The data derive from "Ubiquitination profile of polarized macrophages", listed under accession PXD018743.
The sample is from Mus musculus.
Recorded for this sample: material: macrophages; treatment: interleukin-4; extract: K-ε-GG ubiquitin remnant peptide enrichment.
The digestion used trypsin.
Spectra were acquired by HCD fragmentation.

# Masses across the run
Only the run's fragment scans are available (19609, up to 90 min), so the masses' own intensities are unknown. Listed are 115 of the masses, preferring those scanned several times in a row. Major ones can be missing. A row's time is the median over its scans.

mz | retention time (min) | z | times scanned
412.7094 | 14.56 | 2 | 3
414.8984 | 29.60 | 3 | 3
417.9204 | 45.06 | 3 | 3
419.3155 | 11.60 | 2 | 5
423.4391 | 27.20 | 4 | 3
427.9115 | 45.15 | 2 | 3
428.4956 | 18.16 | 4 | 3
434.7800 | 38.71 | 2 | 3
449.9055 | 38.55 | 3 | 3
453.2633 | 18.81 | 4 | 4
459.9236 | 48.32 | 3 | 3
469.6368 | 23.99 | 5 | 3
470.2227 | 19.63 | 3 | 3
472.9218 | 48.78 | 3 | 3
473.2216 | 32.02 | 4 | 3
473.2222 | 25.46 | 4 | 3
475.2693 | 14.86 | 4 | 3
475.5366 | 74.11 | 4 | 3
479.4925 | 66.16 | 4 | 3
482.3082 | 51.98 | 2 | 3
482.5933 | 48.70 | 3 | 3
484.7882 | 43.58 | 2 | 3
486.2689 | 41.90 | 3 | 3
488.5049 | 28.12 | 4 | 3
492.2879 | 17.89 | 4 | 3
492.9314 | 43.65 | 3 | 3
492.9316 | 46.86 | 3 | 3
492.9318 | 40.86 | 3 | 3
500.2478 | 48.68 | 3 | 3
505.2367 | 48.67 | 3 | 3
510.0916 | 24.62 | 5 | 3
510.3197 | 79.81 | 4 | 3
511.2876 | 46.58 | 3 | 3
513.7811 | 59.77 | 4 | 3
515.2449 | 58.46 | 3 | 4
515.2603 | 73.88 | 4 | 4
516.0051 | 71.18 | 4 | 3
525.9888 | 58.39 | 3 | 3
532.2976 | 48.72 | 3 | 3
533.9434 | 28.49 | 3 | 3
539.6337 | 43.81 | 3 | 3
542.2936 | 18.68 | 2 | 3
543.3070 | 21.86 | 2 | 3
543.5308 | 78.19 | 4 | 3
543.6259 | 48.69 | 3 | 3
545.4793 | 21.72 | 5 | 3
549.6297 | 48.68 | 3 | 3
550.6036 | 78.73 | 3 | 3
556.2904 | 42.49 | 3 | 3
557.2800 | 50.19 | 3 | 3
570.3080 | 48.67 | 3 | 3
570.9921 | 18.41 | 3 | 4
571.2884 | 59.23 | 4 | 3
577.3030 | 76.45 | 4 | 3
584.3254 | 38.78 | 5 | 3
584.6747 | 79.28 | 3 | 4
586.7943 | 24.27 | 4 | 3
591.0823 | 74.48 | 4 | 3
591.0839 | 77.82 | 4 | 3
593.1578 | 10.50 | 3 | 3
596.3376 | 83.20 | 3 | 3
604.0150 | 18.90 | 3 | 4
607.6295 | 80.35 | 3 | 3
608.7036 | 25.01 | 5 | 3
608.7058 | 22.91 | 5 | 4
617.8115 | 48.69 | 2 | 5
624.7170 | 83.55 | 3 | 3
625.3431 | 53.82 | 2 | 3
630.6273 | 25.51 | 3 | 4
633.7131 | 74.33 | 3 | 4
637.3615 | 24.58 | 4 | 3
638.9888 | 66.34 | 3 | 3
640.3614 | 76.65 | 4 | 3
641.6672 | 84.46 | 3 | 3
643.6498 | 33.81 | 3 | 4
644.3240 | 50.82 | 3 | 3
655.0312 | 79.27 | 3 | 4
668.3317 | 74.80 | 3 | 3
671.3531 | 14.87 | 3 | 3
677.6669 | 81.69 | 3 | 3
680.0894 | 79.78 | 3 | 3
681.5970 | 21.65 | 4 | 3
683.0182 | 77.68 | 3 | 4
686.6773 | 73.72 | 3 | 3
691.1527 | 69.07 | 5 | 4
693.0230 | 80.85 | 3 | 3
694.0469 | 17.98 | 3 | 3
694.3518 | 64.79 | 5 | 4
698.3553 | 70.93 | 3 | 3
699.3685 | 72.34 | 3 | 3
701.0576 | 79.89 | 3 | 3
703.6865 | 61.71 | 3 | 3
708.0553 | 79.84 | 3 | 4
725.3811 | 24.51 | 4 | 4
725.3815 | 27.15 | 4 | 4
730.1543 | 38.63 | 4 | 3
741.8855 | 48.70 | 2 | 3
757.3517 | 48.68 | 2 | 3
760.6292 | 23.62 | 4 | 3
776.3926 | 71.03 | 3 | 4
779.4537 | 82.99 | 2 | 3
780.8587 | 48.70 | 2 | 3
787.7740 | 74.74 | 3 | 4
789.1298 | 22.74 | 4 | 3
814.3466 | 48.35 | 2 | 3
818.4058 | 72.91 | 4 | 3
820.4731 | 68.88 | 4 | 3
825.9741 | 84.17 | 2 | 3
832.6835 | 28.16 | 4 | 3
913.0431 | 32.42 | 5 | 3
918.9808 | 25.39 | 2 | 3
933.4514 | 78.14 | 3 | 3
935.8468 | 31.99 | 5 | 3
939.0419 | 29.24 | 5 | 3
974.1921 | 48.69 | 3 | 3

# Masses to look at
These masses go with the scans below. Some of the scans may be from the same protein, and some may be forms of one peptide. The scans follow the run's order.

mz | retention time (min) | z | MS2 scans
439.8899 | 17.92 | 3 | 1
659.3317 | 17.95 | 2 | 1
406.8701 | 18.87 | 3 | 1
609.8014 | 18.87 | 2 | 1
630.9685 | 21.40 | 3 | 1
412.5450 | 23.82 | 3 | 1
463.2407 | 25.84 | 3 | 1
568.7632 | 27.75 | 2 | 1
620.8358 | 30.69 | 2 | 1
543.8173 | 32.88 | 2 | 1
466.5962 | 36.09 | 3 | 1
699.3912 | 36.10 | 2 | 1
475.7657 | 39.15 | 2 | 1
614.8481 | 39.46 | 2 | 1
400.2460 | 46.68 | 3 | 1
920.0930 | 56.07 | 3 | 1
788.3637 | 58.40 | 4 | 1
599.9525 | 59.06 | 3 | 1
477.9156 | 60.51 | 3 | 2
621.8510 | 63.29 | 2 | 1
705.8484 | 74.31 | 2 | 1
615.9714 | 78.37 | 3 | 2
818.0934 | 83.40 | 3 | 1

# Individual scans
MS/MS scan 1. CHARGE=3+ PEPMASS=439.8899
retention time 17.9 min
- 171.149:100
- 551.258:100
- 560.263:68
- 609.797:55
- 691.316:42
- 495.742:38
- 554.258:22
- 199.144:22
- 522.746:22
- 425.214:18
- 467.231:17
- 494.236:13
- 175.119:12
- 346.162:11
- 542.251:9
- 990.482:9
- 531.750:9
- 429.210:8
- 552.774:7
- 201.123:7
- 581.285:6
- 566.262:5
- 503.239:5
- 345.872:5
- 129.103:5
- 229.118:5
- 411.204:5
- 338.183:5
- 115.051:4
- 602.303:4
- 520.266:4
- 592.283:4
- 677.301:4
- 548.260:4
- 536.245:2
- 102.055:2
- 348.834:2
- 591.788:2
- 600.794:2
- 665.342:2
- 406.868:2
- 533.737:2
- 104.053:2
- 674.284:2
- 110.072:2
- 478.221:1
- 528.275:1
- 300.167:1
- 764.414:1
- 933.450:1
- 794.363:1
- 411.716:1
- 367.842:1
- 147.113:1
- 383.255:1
Annotation: 171.149 is a2 | 551.258 is y8-H2O++ | 560.263 is y8++ | 609.797 is y9++ | 691.316 is y5 | 495.742 is y7++ | 554.258 is y4 | 199.144 is b2 | 425.214 is y3 | 467.231 is y6++ | 175.119 is y1 | 346.162 is y5++ | 990.482 is y7 | 429.210 is internal-EGK[GG] | 201.123 is internal-VE-CO | 229.118 is internal-VE | 338.183 is y2 | 536.245 is y4-H2O | 102.055 is immonium E | 600.794 is y9-H2O++ | 406.868 is y9+++ | 674.284 is y5-NH3 | 110.072 is immonium H | 528.275 is internal-VEGK[GG] | 300.167 is internal-GK[GG] | 933.450 is y6
Interpretation: VVEGK[GG]HESYR
Probability: 99%
Protein: Cytohesin-4 (Cyth4, Q80YW0)

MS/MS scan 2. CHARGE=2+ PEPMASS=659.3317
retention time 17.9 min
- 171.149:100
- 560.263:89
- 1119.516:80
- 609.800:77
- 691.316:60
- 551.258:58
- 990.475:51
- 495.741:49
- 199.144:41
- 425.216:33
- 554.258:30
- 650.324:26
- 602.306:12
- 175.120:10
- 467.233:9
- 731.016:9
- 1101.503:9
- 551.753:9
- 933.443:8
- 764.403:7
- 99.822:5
The same neutral mass as scan 1, at another charge and at about the same time. Recurring here: scan 1's y4, y5, y6, y6++, y7, y7++, y8++ and y9++.
Annotation: 171.149 is a2 | 560.263 is y8++ | 1119.516 is y8 | 609.800 is y9++ | 691.316 is y5 | 551.258 is y8-H2O++ | 990.475 is y7 | 495.741 is y7++ | 199.144 is b2 | 425.216 is y3 | 554.258 is y4 | 650.324 is p-H2O++ | 175.120 is y1 | 467.233 is y6++ | 1101.503 is y8-H2O | 551.753 is y8-NH3++ | 933.443 is y6 | 764.403 is b6
Interpretation: VVEGK[GG]HESYR
Probability: 99%
Protein: Cytohesin-4 (Cyth4, Q80YW0)

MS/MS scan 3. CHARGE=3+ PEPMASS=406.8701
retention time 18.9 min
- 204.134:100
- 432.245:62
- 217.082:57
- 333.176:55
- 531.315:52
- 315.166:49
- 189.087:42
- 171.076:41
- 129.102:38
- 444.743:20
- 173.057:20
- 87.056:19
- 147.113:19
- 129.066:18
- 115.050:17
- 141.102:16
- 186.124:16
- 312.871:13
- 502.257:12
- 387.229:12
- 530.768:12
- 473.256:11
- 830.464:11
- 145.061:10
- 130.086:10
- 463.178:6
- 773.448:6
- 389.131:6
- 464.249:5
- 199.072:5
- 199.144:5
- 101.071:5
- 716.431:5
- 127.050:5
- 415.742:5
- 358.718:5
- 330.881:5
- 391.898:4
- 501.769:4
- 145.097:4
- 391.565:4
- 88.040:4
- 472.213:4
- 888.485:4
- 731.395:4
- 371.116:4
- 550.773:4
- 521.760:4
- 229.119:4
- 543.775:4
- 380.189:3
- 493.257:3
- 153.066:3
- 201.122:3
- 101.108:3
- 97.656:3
Annotation: 204.134 is y2 | 432.245 is y4 | 217.082 is b2 | 333.176 is y3 | 531.315 is y5 | 315.166 is y3-H2O | 189.087 is a2 | 129.102 is y1-H2O | 173.057 is internal-DG | 147.113 is y1 | 186.124 is y2-H2O | 387.229 is y6++ | 473.256 is y8++ | 145.061 is internal-DG-CO | 130.086 is y1-NH3 | 773.448 is y6 | 389.131 is b4 | 464.249 is y8-H2O++ | 199.072 is b2-H2O | 199.144 is internal-VV | 415.742 is y7++ | 501.769 is y9++ | 88.040 is immonium D | 472.213 is internal-GDGK[GG] | 371.116 is b4-H2O | 229.119 is internal-VE | 201.122 is internal-VE-CO | 101.108 is immonium K
Interpretation: TDGDGK[GG]VVEGK
Probability: 99%
Protein: Cytohesin-4 (Cyth4, Q80YW0)

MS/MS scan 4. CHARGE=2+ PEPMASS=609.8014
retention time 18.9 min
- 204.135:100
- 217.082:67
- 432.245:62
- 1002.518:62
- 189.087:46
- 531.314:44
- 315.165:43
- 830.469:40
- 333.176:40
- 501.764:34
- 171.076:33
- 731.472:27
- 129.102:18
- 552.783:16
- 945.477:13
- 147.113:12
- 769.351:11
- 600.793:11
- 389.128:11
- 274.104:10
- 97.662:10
Same neutral mass as scan 3, in a different charge state and at about the same time. Recurring here: that scan's b2, b4, y1, y2, y3, y4, y5 and y9++.
Annotation: 204.135 is y2 | 217.082 is b2 | 432.245 is y4 | 1002.518 is y9 | 189.087 is a2 | 531.314 is y5 | 315.165 is y3-H2O | 830.469 is y7 | 333.176 is y3 | 501.764 is y9++ | 129.102 is y1-H2O | 147.113 is y1 | 769.351 is b7-H2O | 600.793 is p-H2O++ | 389.128 is b4 | 274.104 is b3
Interpretation: TDGDGK[GG]VVEGK
Probability: 99%
Protein: Cytohesin-4 (Cyth4, Q80YW0)

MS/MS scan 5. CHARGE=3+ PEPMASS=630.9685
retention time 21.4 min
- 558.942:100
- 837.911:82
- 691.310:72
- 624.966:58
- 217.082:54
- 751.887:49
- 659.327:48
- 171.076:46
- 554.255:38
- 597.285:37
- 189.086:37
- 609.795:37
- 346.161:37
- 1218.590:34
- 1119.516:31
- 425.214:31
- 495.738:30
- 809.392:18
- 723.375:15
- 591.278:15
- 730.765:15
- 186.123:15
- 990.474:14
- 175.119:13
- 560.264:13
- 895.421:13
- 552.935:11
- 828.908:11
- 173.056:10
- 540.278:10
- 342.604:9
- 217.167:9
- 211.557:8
Compared with scan 2, this peptide measures about 573.23 Da heavier. The peaks in common include scan 2's y3, y4, y5, y7, y7++, y8, y8++ and y9++.
Annotation: 558.942 is y14+++ | 837.911 is y14++ | 691.310 is y5 | 624.966 is p-H2O+++ | 217.082 is b2 | 751.887 is y12++ | 659.327 is y10++ | 554.255 is y4 | 597.285 is y15+++ | 189.086 is a2 | 609.795 is y9++ | 346.161 is y5++ | 1218.590 is y9 | 1119.516 is y8 | 425.214 is y3 | 495.738 is y7++ | 809.392 is y13++ | 723.375 is y11++ | 186.123 is internal-GK | 990.474 is y7 | 175.119 is y1 | 560.264 is y8++ | 895.421 is y15++ | 828.908 is y14-H2O++ | 173.056 is internal-DG
Interpretation: TDGDGKVVEGK[GG]HESYR
Probability: 99%
Protein: Cytohesin-4 (Cyth4, Q80YW0)

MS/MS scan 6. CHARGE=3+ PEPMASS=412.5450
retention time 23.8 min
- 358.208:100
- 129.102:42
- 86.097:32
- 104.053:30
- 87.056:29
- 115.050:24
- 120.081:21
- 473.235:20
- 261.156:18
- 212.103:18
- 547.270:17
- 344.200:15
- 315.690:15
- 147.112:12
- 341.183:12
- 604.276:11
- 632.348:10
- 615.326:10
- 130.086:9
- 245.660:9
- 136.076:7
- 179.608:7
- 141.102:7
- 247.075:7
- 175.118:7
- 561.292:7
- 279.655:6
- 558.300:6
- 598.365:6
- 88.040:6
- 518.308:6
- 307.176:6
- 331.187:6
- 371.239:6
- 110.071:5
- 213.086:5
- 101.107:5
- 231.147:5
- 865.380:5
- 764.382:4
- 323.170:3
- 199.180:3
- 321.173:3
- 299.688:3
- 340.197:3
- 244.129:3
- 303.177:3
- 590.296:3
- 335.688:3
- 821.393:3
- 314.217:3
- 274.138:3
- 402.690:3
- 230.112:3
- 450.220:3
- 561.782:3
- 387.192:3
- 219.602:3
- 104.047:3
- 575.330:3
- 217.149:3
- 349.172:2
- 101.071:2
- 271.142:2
Annotation: 358.208 is y3 | 129.102 is y1-H2O | 104.053 is immonium M | 87.056 is immonium N | 120.081 is immonium F | 473.235 is y4 | 261.156 is y2 | 212.103 is internal-PN | 147.112 is y1 | 341.183 is y3-NH3 | 604.276 is y5 | 632.348 is b4 | 615.326 is b4-NH3 | 130.086 is y1-NH3 | 179.608 is y3++ | 247.075 is internal-MD | 88.040 is immonium D | 518.308 is b3 | 371.239 is b2 | 213.086 is internal-DP | 101.107 is a1 | 865.380 is y7 | 340.197 is y3-H2O | 244.129 is y2-NH3
Interpretation: KK[GG]FNMDPNK
Probability: 55%
Runners-up: K[GG]KFNMDPNK (45%)
Too few site-determining ions to place the modification firmly.
Protein: Cytohesin-4 (Cyth4, Q80YW0)

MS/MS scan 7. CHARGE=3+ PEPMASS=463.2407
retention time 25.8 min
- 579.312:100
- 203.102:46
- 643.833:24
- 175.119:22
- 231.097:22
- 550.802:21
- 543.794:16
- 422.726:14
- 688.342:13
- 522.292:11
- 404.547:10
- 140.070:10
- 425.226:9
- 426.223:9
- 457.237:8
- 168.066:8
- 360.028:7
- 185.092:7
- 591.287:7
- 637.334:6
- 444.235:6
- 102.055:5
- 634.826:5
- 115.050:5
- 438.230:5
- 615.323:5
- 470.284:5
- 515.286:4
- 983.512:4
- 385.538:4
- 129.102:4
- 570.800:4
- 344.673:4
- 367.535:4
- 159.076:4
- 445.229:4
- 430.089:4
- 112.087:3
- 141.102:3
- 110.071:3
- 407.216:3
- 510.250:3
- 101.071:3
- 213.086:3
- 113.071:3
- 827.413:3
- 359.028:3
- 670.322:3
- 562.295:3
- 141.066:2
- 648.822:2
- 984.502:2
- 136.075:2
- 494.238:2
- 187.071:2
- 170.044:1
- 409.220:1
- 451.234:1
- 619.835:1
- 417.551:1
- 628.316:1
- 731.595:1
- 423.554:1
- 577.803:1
Annotation: 579.312 is y9++ | 203.102 is a2 | 643.833 is y10++ | 175.119 is y1 | 231.097 is b2 | 543.794 is y8++ | 422.726 is y7++ | 688.342 is y6 | 457.237 is p-H2O+++ | 591.287 is y5 | 102.055 is immonium E | 634.826 is y10-H2O++ | 470.284 is internal-AK[GG]R | 570.800 is y9-NH3++ | 344.673 is y6++ | 112.087 is immonium R-NH3 | 213.086 is b2-H2O | 827.413 is y7-NH3 | 494.238 is y4
Interpretation: TEAK[GG]RPPGFDR
Probability: 99%
Protein: Dolichyl-diphosphooligosaccharide--protein glycosyltransferase subunit STT3A (Stt3a, P46978)

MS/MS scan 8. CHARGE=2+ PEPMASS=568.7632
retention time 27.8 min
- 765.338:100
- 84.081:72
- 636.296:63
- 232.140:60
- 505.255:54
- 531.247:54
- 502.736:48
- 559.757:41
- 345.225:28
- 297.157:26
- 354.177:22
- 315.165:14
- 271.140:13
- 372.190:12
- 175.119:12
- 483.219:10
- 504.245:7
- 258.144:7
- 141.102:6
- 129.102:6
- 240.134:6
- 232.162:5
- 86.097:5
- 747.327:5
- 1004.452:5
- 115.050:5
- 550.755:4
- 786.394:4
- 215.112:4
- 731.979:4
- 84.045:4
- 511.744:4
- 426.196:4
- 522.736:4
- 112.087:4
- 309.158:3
Annotation: 765.338 is y6 | 636.296 is y5 | 232.140 is y2 | 505.255 is y4 | 559.757 is p-H2O++ | 345.225 is y3 | 354.177 is b2-H2O | 372.190 is b2 | 175.119 is y1 | 483.219 is b3-H2O | 504.245 is y7++ | 86.097 is immonium L/I | 747.327 is y6-H2O | 215.112 is y2-NH3 | 84.045 is immonium E-H2O | 112.087 is immonium R-NH3
Interpretation: EK[GG]EMC[Carbamidomethyl]IGR
Probability: 99%
Protein: Cytohesin-4 (Cyth4, Q80YW0)

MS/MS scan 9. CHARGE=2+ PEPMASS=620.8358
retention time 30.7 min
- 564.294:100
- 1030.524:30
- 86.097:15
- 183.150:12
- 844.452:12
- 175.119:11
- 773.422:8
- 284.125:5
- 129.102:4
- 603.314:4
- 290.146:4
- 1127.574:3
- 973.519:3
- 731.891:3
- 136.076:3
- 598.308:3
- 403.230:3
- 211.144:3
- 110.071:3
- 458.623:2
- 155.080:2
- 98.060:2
Annotation: 564.294 is y9++ | 1030.524 is y8 | 86.097 is immonium L/I | 183.150 is a2 | 175.119 is y1 | 773.422 is y5 | 284.125 is internal-PGE | 290.146 is y2 | 1127.574 is y9 | 403.230 is y3 | 211.144 is b2 | 155.080 is internal-PG
Interpretation: LPGEAQK[GG]IDR
Probability: 99%
Protein: Cytohesin-4 (Cyth4, Q80YW0) (or a close relative)

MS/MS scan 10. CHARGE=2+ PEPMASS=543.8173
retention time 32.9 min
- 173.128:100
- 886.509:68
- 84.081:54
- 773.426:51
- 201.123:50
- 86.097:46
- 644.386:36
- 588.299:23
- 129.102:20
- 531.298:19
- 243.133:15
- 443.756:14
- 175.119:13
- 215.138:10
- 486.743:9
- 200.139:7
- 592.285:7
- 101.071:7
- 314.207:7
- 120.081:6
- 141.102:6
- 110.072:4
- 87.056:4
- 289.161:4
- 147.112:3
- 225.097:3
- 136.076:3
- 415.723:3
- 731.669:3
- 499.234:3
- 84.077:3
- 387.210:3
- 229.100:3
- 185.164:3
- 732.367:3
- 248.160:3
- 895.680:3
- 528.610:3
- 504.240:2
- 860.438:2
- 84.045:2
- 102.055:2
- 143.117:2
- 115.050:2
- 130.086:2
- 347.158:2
Annotation: 173.128 is a2 | 886.509 is y6 | 773.426 is y5 | 201.123 is b2 | 86.097 is immonium L/I | 644.386 is y4 | 531.298 is y3 | 243.133 is internal-IE | 443.756 is y6++ | 175.119 is y1 | 215.138 is internal-IE-CO | 314.207 is b3 | 87.056 is immonium N | 289.161 is y2 | 84.045 is immonium E-H2O | 102.055 is immonium E
Interpretation: TVIELK[GG]NR
Probability: 99%
Protein: Leukocyte surface antigen CD47 (Cd47, Q61735)

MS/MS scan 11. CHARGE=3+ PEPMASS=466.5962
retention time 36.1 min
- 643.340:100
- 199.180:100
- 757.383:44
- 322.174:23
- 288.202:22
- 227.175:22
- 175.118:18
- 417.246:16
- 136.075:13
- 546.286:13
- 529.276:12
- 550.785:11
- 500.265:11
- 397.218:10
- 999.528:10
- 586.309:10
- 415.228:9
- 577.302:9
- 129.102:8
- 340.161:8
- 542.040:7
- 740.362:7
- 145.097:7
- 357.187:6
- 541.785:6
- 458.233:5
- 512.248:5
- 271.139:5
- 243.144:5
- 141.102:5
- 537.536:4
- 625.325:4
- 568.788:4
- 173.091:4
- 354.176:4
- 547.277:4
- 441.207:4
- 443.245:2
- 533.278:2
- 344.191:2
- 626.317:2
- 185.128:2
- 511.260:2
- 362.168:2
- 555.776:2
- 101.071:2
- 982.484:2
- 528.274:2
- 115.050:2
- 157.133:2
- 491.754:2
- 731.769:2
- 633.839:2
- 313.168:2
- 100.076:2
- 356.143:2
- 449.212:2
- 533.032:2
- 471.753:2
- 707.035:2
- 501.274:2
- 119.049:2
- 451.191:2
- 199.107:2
Annotation: 643.340 is y5 | 199.180 is a2 | 757.383 is y6 | 322.174 is y5++ | 288.202 is y2 | 227.175 is b2 | 175.118 is y1 | 417.246 is y3 | 546.286 is y4 | 529.276 is internal-ATK[GG]N | 550.785 is y8++ | 500.265 is y7++ | 397.218 is internal-ATK[GG]-H2O | 999.528 is y7 | 586.309 is y9++ | 415.228 is internal-ATK[GG] | 577.302 is y9-H2O++ | 740.362 is y6-NH3 | 145.097 is internal-AT-CO | 357.187 is internal-K[GG]N | 541.785 is y8-H2O++ | 458.233 is internal-TK[GG]N | 625.325 is y5-H2O | 173.091 is internal-AT | 547.277 is b9-NH3++ | 344.191 is internal-TK[GG] | 626.317 is y5-NH3 | 185.128 is internal-IA | 528.274 is y4-H2O | 157.133 is internal-IA-CO | 491.754 is y7-NH3++ | 633.839 is y10-H2O++ | 313.168 is y5-H2O++ | 356.143 is internal-PEE
Interpretation: LIATK[GG]NPEEIR
Probability: 99%
Protein: Terminal nucleotidyltransferase 5C (Tent5c, Q5SSF7)

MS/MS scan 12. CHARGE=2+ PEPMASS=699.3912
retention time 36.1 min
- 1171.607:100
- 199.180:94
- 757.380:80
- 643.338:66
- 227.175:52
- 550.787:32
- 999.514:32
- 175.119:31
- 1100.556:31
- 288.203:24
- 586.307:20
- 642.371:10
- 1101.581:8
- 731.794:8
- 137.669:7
Same neutral mass as scan 11, in a different charge state and at about the same time. The peaks in common include that scan's b2, y1, y2, y5, y6, y7, y8++ and y9++.
Annotation: 1171.607 is y9 | 199.180 is a2 | 757.380 is y6 | 643.338 is y5 | 227.175 is b2 | 550.787 is y8++ | 999.514 is y7 | 175.119 is y1 | 1100.556 is y8 | 288.203 is y2 | 586.307 is y9++
Interpretation: LIATK[GG]NPEEIR
Probability: 99%
Protein: Terminal nucleotidyltransferase 5C (Tent5c, Q5SSF7)

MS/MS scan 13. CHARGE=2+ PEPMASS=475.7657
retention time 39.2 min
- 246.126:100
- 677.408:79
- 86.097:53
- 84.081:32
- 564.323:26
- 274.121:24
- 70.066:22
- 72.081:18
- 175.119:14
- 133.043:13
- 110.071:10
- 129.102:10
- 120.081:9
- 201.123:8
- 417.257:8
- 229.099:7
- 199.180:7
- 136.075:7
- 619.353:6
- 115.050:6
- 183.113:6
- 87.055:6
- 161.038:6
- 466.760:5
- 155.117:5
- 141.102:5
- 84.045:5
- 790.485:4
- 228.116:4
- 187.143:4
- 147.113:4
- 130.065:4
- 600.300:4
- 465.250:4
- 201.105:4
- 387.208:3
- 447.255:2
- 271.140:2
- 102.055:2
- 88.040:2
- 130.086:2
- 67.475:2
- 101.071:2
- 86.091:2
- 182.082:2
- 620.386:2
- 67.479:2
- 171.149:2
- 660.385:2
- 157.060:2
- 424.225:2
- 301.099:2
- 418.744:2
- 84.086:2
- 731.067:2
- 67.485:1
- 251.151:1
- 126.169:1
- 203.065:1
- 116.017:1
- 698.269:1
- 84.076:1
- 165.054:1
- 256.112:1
Annotation: 246.126 is a3 | 677.408 is y4 | 86.097 is immonium L/I | 564.323 is y3 | 274.121 is b3 | 175.119 is y1 | 120.081 is immonium F | 417.257 is y2 | 466.760 is p-H2O++ | 387.208 is b4 | 660.385 is y4-NH3 | 256.112 is b3-H2O
Interpretation: MAALFK[GG]R
Probability: 85%
Protein: Nck-associated protein 1 (Nckap1, P28660)

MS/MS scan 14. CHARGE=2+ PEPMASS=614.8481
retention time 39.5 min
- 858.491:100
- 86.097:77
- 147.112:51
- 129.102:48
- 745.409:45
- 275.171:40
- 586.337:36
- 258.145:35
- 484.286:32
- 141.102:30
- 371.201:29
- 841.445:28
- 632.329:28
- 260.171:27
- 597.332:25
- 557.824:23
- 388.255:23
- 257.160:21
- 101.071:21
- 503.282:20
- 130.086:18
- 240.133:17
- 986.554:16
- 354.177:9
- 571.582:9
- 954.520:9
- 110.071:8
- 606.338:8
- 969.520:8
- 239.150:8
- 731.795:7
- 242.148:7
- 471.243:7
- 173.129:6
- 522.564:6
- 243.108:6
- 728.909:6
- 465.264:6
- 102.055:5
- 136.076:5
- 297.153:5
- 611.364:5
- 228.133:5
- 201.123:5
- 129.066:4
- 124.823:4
Annotation: 858.491 is y7 | 86.097 is immonium L/I | 147.112 is y1 | 129.102 is y1-H2O | 745.409 is y6 | 275.171 is y2 | 258.145 is y2-NH3 | 484.286 is b3 | 371.201 is b2 | 841.445 is b6 | 632.329 is y5 | 388.255 is y3 | 257.160 is y2-H2O | 101.071 is immonium Q | 503.282 is y4 | 130.086 is y1-NH3 | 986.554 is y8 | 354.177 is b2-NH3 | 954.520 is b7 | 606.338 is p-NH3++ | 969.520 is y8-NH3 | 242.148 is internal-QL | 471.243 is internal-LLED | 102.055 is immonium E
Interpretation: K[GG]QLLEDIQK
Probability: 99%
Protein: Cytohesin-4 (Cyth4, Q80YW0)

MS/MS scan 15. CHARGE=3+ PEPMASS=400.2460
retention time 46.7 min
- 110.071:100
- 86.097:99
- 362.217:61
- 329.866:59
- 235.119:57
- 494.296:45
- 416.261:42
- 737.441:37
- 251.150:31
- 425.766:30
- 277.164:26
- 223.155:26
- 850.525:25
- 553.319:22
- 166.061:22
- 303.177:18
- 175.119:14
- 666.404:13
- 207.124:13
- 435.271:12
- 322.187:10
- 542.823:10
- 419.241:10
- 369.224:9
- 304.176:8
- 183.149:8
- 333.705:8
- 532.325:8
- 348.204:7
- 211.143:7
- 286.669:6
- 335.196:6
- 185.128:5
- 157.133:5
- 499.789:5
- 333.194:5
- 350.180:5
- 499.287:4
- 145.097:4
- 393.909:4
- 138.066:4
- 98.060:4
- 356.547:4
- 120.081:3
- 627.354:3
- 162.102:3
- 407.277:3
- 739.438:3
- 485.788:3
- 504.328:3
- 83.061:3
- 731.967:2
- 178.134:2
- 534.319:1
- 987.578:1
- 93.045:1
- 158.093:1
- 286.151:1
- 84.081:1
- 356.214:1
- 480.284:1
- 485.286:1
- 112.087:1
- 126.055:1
Annotation: no ion series assigned
Interpretation: no confident match

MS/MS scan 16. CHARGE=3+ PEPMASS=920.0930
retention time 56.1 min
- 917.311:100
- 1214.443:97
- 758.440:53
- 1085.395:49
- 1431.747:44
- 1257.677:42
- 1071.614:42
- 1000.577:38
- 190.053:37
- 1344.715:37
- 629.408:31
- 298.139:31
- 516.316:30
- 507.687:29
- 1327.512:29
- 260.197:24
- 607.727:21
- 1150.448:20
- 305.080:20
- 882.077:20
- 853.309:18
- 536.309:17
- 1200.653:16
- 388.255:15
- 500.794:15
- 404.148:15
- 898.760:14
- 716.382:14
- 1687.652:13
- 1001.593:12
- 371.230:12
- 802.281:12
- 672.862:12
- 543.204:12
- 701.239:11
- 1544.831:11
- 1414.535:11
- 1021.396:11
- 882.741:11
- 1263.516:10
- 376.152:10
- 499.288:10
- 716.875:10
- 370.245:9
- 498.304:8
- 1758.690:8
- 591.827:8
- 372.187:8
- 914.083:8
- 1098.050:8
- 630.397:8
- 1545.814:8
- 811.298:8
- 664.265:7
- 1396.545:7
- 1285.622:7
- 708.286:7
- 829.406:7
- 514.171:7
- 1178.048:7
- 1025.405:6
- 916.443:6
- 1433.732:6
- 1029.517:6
Annotation: 917.311 is b7 | 1214.443 is b10 | 758.440 is y6 | 1085.395 is b9 | 1431.747 is y12 | 1257.677 is y10 | 1071.614 is y8 | 1000.577 is y7 | 190.053 is b1 | 1344.715 is y11 | 629.408 is y5 | 298.139 is internal-PAE | 516.316 is y4 | 507.687 is b8++ | 1327.512 is b11 | 260.197 is y2 | 607.727 is b10++ | 1150.448 is b10-CH4SO | 305.080 is b2 | 853.309 is b7-CH4SO | 536.309 is y8++ | 1200.653 is y9 | 388.255 is y3 | 500.794 is y7++ | 404.148 is b3 | 898.760 is p-CH4SO+++ | 716.382 is y12++ | 1687.652 is b15 | 371.230 is y3-NH3 | 802.281 is b6 | 672.862 is y11++ | 543.204 is b9++ | 701.239 is b5 | 1544.831 is y13 | 376.152 is a3 | 499.288 is y4-NH3 | 370.245 is y3-H2O | 498.304 is y4-H2O | 1758.690 is b16 | 591.827 is y9-H2O++ | 372.187 is internal-K[GG]E | 914.083 is p-H2O+++ | 1098.050 is y19++ | 664.265 is b11++ | 1396.545 is b12-H2O | 514.171 is internal-C[Carbamidomethyl]HTD | 1178.048 is y20++ | 1029.517 is y18++
Interpretation: [Acetyl]-M[Oxidation]DVC[Carbamidomethyl]HTDPAELSSGEAK[GG]ELQQIK
Probability: 99%
Protein: Cytohesin-4 (Cyth4, Q80YW0)

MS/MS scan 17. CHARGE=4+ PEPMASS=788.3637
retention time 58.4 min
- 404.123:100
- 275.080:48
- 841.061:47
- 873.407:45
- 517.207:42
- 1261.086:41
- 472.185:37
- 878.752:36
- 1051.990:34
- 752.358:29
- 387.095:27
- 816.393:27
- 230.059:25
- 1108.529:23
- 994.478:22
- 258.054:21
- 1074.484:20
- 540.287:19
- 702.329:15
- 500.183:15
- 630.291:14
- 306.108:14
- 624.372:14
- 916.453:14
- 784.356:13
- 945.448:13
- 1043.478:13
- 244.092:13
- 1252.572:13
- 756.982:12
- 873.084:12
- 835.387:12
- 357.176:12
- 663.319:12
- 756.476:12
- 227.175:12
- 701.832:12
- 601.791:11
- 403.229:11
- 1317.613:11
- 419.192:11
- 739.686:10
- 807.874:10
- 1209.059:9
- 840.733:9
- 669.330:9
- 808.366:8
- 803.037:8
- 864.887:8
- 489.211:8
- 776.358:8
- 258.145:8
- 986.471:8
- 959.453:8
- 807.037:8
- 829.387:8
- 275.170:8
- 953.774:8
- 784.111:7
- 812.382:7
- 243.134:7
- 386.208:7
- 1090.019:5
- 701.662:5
Annotation: no ion series assigned
Interpretation: unknown

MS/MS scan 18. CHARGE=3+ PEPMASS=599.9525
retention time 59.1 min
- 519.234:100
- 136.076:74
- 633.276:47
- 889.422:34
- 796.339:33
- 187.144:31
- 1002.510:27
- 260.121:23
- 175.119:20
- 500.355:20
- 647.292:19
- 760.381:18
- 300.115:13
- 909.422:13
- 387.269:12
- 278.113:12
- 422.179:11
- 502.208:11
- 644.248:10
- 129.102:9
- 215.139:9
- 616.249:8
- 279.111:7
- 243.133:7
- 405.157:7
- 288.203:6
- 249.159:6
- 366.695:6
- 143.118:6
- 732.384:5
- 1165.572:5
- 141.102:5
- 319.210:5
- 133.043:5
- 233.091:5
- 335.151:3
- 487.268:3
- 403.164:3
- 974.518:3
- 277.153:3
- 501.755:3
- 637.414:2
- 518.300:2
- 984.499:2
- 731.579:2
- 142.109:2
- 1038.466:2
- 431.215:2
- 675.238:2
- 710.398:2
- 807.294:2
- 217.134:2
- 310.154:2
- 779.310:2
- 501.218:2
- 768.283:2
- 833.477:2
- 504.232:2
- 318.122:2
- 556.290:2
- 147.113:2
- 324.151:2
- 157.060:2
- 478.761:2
Annotation: 519.234 is y4 | 136.076 is immonium Y | 633.276 is y5 | 889.422 is b6 | 796.339 is y6 | 1002.510 is b7 | 260.121 is y4++ | 175.119 is y1 | 647.292 is b4 | 760.381 is b5 | 909.422 is y7 | 278.113 is internal-YN | 422.179 is y3 | 502.208 is y4-NH3 | 215.139 is internal-LE-CO | 616.249 is y5-NH3 | 243.133 is internal-LE | 405.157 is y3-NH3 | 249.159 is internal-LY-CO | 732.384 is a5 | 1165.572 is b8 | 133.043 is immonium C(cam) | 335.151 is y2 | 487.268 is b3 | 403.164 is internal-C[Carbamidomethyl]LE | 974.518 is a7 | 277.153 is internal-LY | 501.755 is b7++ | 984.499 is b7-H2O | 1038.466 is y8 | 779.310 is y6-NH3 | 501.218 is y4-H2O | 318.122 is y2-NH3 | 324.151 is b4++
Interpretation: K[GG]PFC[Carbamidomethyl]LELYNPSC[Carbamidomethyl]R
Probability: 99%
Protein: Cytohesin-4 (Cyth4, Q80YW0)

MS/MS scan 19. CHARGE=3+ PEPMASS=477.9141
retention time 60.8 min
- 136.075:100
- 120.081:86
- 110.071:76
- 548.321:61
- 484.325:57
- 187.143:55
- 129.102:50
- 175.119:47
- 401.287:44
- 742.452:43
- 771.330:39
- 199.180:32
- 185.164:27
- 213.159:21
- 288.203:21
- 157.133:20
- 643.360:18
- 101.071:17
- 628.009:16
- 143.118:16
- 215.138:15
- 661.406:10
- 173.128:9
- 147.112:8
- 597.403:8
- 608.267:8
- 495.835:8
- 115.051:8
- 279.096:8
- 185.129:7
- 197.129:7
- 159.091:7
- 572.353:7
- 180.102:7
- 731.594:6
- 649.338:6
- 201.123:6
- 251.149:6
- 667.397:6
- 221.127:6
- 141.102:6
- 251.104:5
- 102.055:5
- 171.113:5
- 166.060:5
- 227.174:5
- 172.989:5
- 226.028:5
Annotation: 136.075 is immonium Y | 548.321 is y4 | 484.325 is y4-CH4SO | 175.119 is y1 | 401.287 is y3 | 771.330 is b5 | 288.203 is y2 | 661.406 is y5 | 597.403 is y5-CH4SO | 608.267 is b4
Interpretation: SK[GG]YDYLM[Oxidation]ILR
Probability: 99%
Protein: Terminal nucleotidyltransferase 5C (Tent5c, Q5SSF7)

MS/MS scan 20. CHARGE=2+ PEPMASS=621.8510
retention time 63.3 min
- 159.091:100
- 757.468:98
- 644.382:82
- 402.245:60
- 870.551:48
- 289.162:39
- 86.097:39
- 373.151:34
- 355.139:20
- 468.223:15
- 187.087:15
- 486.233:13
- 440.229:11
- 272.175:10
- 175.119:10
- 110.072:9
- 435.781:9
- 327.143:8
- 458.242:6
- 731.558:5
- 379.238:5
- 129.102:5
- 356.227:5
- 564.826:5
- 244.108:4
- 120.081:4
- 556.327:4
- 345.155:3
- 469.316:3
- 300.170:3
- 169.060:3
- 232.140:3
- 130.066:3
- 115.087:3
Annotation: 159.091 is immonium W | 757.468 is y6 | 644.382 is y5 | 402.245 is y4 | 870.551 is y7 | 289.162 is y3 | 86.097 is immonium L/I | 373.151 is b3 | 355.139 is b3-H2O | 468.223 is b4-H2O | 486.233 is b4 | 272.175 is internal-WL-CO | 175.119 is y1 | 435.781 is y7++ | 458.242 is a4 | 379.238 is y6++ | 356.227 is internal-LK[GG] | 244.108 is internal-GW | 345.155 is a3 | 469.316 is internal-LLK[GG] | 300.170 is internal-WL | 169.060 is b2-H2O | 232.140 is y2
Interpretation: EGWLLK[GG]LGGR
Probability: 99%
Protein: Cytohesin-4 (Cyth4, Q80YW0) (or a close relative)

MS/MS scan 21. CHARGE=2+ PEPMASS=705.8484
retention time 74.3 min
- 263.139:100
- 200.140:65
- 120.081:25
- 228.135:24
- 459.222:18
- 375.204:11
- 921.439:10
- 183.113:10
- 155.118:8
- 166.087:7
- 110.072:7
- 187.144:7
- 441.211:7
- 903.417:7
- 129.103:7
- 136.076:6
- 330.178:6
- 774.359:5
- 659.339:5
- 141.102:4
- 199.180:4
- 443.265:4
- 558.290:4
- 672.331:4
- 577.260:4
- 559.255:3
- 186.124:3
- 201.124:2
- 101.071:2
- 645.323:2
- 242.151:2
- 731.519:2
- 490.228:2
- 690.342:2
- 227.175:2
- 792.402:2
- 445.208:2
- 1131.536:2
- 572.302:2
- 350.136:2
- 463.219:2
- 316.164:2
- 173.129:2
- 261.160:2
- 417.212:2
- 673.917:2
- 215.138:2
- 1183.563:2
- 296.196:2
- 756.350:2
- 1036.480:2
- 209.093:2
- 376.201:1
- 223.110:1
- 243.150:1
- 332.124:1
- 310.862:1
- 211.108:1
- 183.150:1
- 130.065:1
Annotation: 263.139 is y2 | 200.140 is a2 | 120.081 is immonium F | 228.135 is b2 | 459.222 is internal-K[GG]SE | 375.204 is b3 | 183.113 is internal-SI-H2O | 166.087 is y1 | 441.211 is internal-K[GG]SE-H2O | 330.178 is internal-K[GG]S | 443.265 is internal-SIK[GG] | 558.290 is internal-DSIK[GG] | 672.331 is b6-H2O | 577.260 is b5 | 559.255 is b5-H2O | 201.124 is internal-SI | 490.228 is b4 | 690.342 is b6 | 1131.536 is b9-NH3 | 572.302 is internal-IK[GG]SE | 350.136 is internal-FDS | 463.219 is internal-LFDS | 173.129 is internal-SI-CO | 261.160 is internal-LF | 1183.563 is y9 | 1036.480 is y8 | 332.124 is internal-FDS-H2O | 211.108 is b2-NH3
Interpretation: NLFDSIK[GG]SEPF
Probability: 99%
Protein: Cytohesin-4 (Cyth4, Q80YW0)

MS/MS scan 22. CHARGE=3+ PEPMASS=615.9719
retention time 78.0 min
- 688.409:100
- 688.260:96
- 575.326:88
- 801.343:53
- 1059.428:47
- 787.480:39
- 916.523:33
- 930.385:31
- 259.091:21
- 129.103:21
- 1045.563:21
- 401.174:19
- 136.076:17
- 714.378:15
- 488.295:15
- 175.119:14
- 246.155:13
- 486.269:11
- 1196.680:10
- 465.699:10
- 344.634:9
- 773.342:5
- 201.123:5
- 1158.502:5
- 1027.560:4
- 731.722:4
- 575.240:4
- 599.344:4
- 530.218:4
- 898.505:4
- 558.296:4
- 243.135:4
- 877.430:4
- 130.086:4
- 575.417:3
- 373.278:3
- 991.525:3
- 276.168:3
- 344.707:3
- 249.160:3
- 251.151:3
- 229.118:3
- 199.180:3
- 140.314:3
Annotation: no ion series assigned
Interpretation: unassigned

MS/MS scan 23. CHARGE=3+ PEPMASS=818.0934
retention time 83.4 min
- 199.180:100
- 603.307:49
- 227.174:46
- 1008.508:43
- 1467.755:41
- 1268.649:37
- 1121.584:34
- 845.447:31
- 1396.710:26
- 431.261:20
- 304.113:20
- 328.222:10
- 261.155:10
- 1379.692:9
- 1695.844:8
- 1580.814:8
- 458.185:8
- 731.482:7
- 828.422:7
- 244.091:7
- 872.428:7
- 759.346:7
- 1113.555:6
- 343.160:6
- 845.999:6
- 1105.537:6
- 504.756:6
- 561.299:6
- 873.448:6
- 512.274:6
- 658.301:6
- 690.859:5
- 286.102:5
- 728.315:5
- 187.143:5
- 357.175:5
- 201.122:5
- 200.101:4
Annotation: 199.180 is a2 | 603.307 is y6 | 227.174 is b2 | 1008.508 is y8 | 1467.755 is y12 | 1268.649 is y10 | 1121.584 is y9 | 845.447 is y7 | 1396.710 is y11 | 431.261 is y4 | 304.113 is internal-TSD | 328.222 is b3 | 261.155 is y2 | 1379.692 is y11-NH3 | 1695.844 is y14 | 1580.814 is y13 | 458.185 is internal-DVQD | 828.422 is y7-NH3 | 244.091 is internal-QD | 872.428 is b8 | 1113.555 is y19++ | 343.160 is internal-DVQ | 504.756 is y8++ | 561.299 is y9++ | 512.274 is b5-H2O | 286.102 is internal-TSD-H2O | 357.175 is internal-QDI | 200.101 is internal-AQ
Interpretation: LLTSDVQDIAQFLYK[GG]GDGLNK
Probability: 99%
Protein: Cytohesin-4 (Cyth4, Q80YW0)

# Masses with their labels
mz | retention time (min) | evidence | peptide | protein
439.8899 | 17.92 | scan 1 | VVEGK[GG]HESYR | Cyth4
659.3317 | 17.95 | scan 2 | VVEGK[GG]HESYR | Cyth4
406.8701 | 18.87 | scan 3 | TDGDGK[GG]VVEGK | Cyth4
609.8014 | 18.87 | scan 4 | TDGDGK[GG]VVEGK | Cyth4
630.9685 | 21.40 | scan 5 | TDGDGKVVEGK[GG]HESYR | Cyth4
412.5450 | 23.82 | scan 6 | KK[GG]FNMDPNK (site uncertain) | Cyth4
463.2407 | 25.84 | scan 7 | TEAK[GG]RPPGFDR | Stt3a
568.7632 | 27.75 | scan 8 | EK[GG]EMC[Carbamidomethyl]IGR | Cyth4
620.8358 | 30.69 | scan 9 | LPGEAQK[GG]IDR | Cyth4 (or a close relative)
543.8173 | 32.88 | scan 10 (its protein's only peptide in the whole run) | TVIELK[GG]NR | Cd47 (rests on one peptide)
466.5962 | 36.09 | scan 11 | LIATK[GG]NPEEIR | Tent5c
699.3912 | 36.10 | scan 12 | LIATK[GG]NPEEIR | Tent5c
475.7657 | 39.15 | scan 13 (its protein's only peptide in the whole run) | MAALFK[GG]R | Nckap1 (rests on one peptide)
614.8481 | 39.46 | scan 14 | K[GG]QLLEDIQK | Cyth4
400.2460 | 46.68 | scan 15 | unlabelled | -
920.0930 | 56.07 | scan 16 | [Acetyl]-M[Oxidation]DVC[Carbamidomethyl]HTDPAELSSGEAK[GG]ELQQIK | Cyth4
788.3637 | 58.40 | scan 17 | unlabelled | -
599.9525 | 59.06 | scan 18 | K[GG]PFC[Carbamidomethyl]LELYNPSC[Carbamidomethyl]R | Cyth4
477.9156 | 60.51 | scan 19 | SK[GG]YDYLM[Oxidation]ILR | Tent5c
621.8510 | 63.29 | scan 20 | EGWLLK[GG]LGGR | Cyth4 (or a close relative)
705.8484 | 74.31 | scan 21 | NLFDSIK[GG]SEPF | Cyth4
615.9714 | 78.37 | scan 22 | unlabelled | -
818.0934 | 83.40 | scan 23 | LLTSDVQDIAQFLYK[GG]GDGLNK | Cyth4

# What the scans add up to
- Scans 1, 2, 3, 4, 5, 6, 8, 9, 14, 16, 18, 20, 21 and 23: 12 peptides of Cytohesin-4 (Cyth4, Q80YW0). These scans cover residues 1-23, 27-35, 62-78, 88-108, 153-162, 233-243, 263-272, 318-330 and 339-354 of its 393 residues. 2 of the peptides could also come from a close relative.
- Scans 11, 12 and 19: 2 peptides of Terminal nucleotidyltransferase 5C (Tent5c, Q5SSF7). These scans cover residues 230-240 and 302-311 of its 391 residues.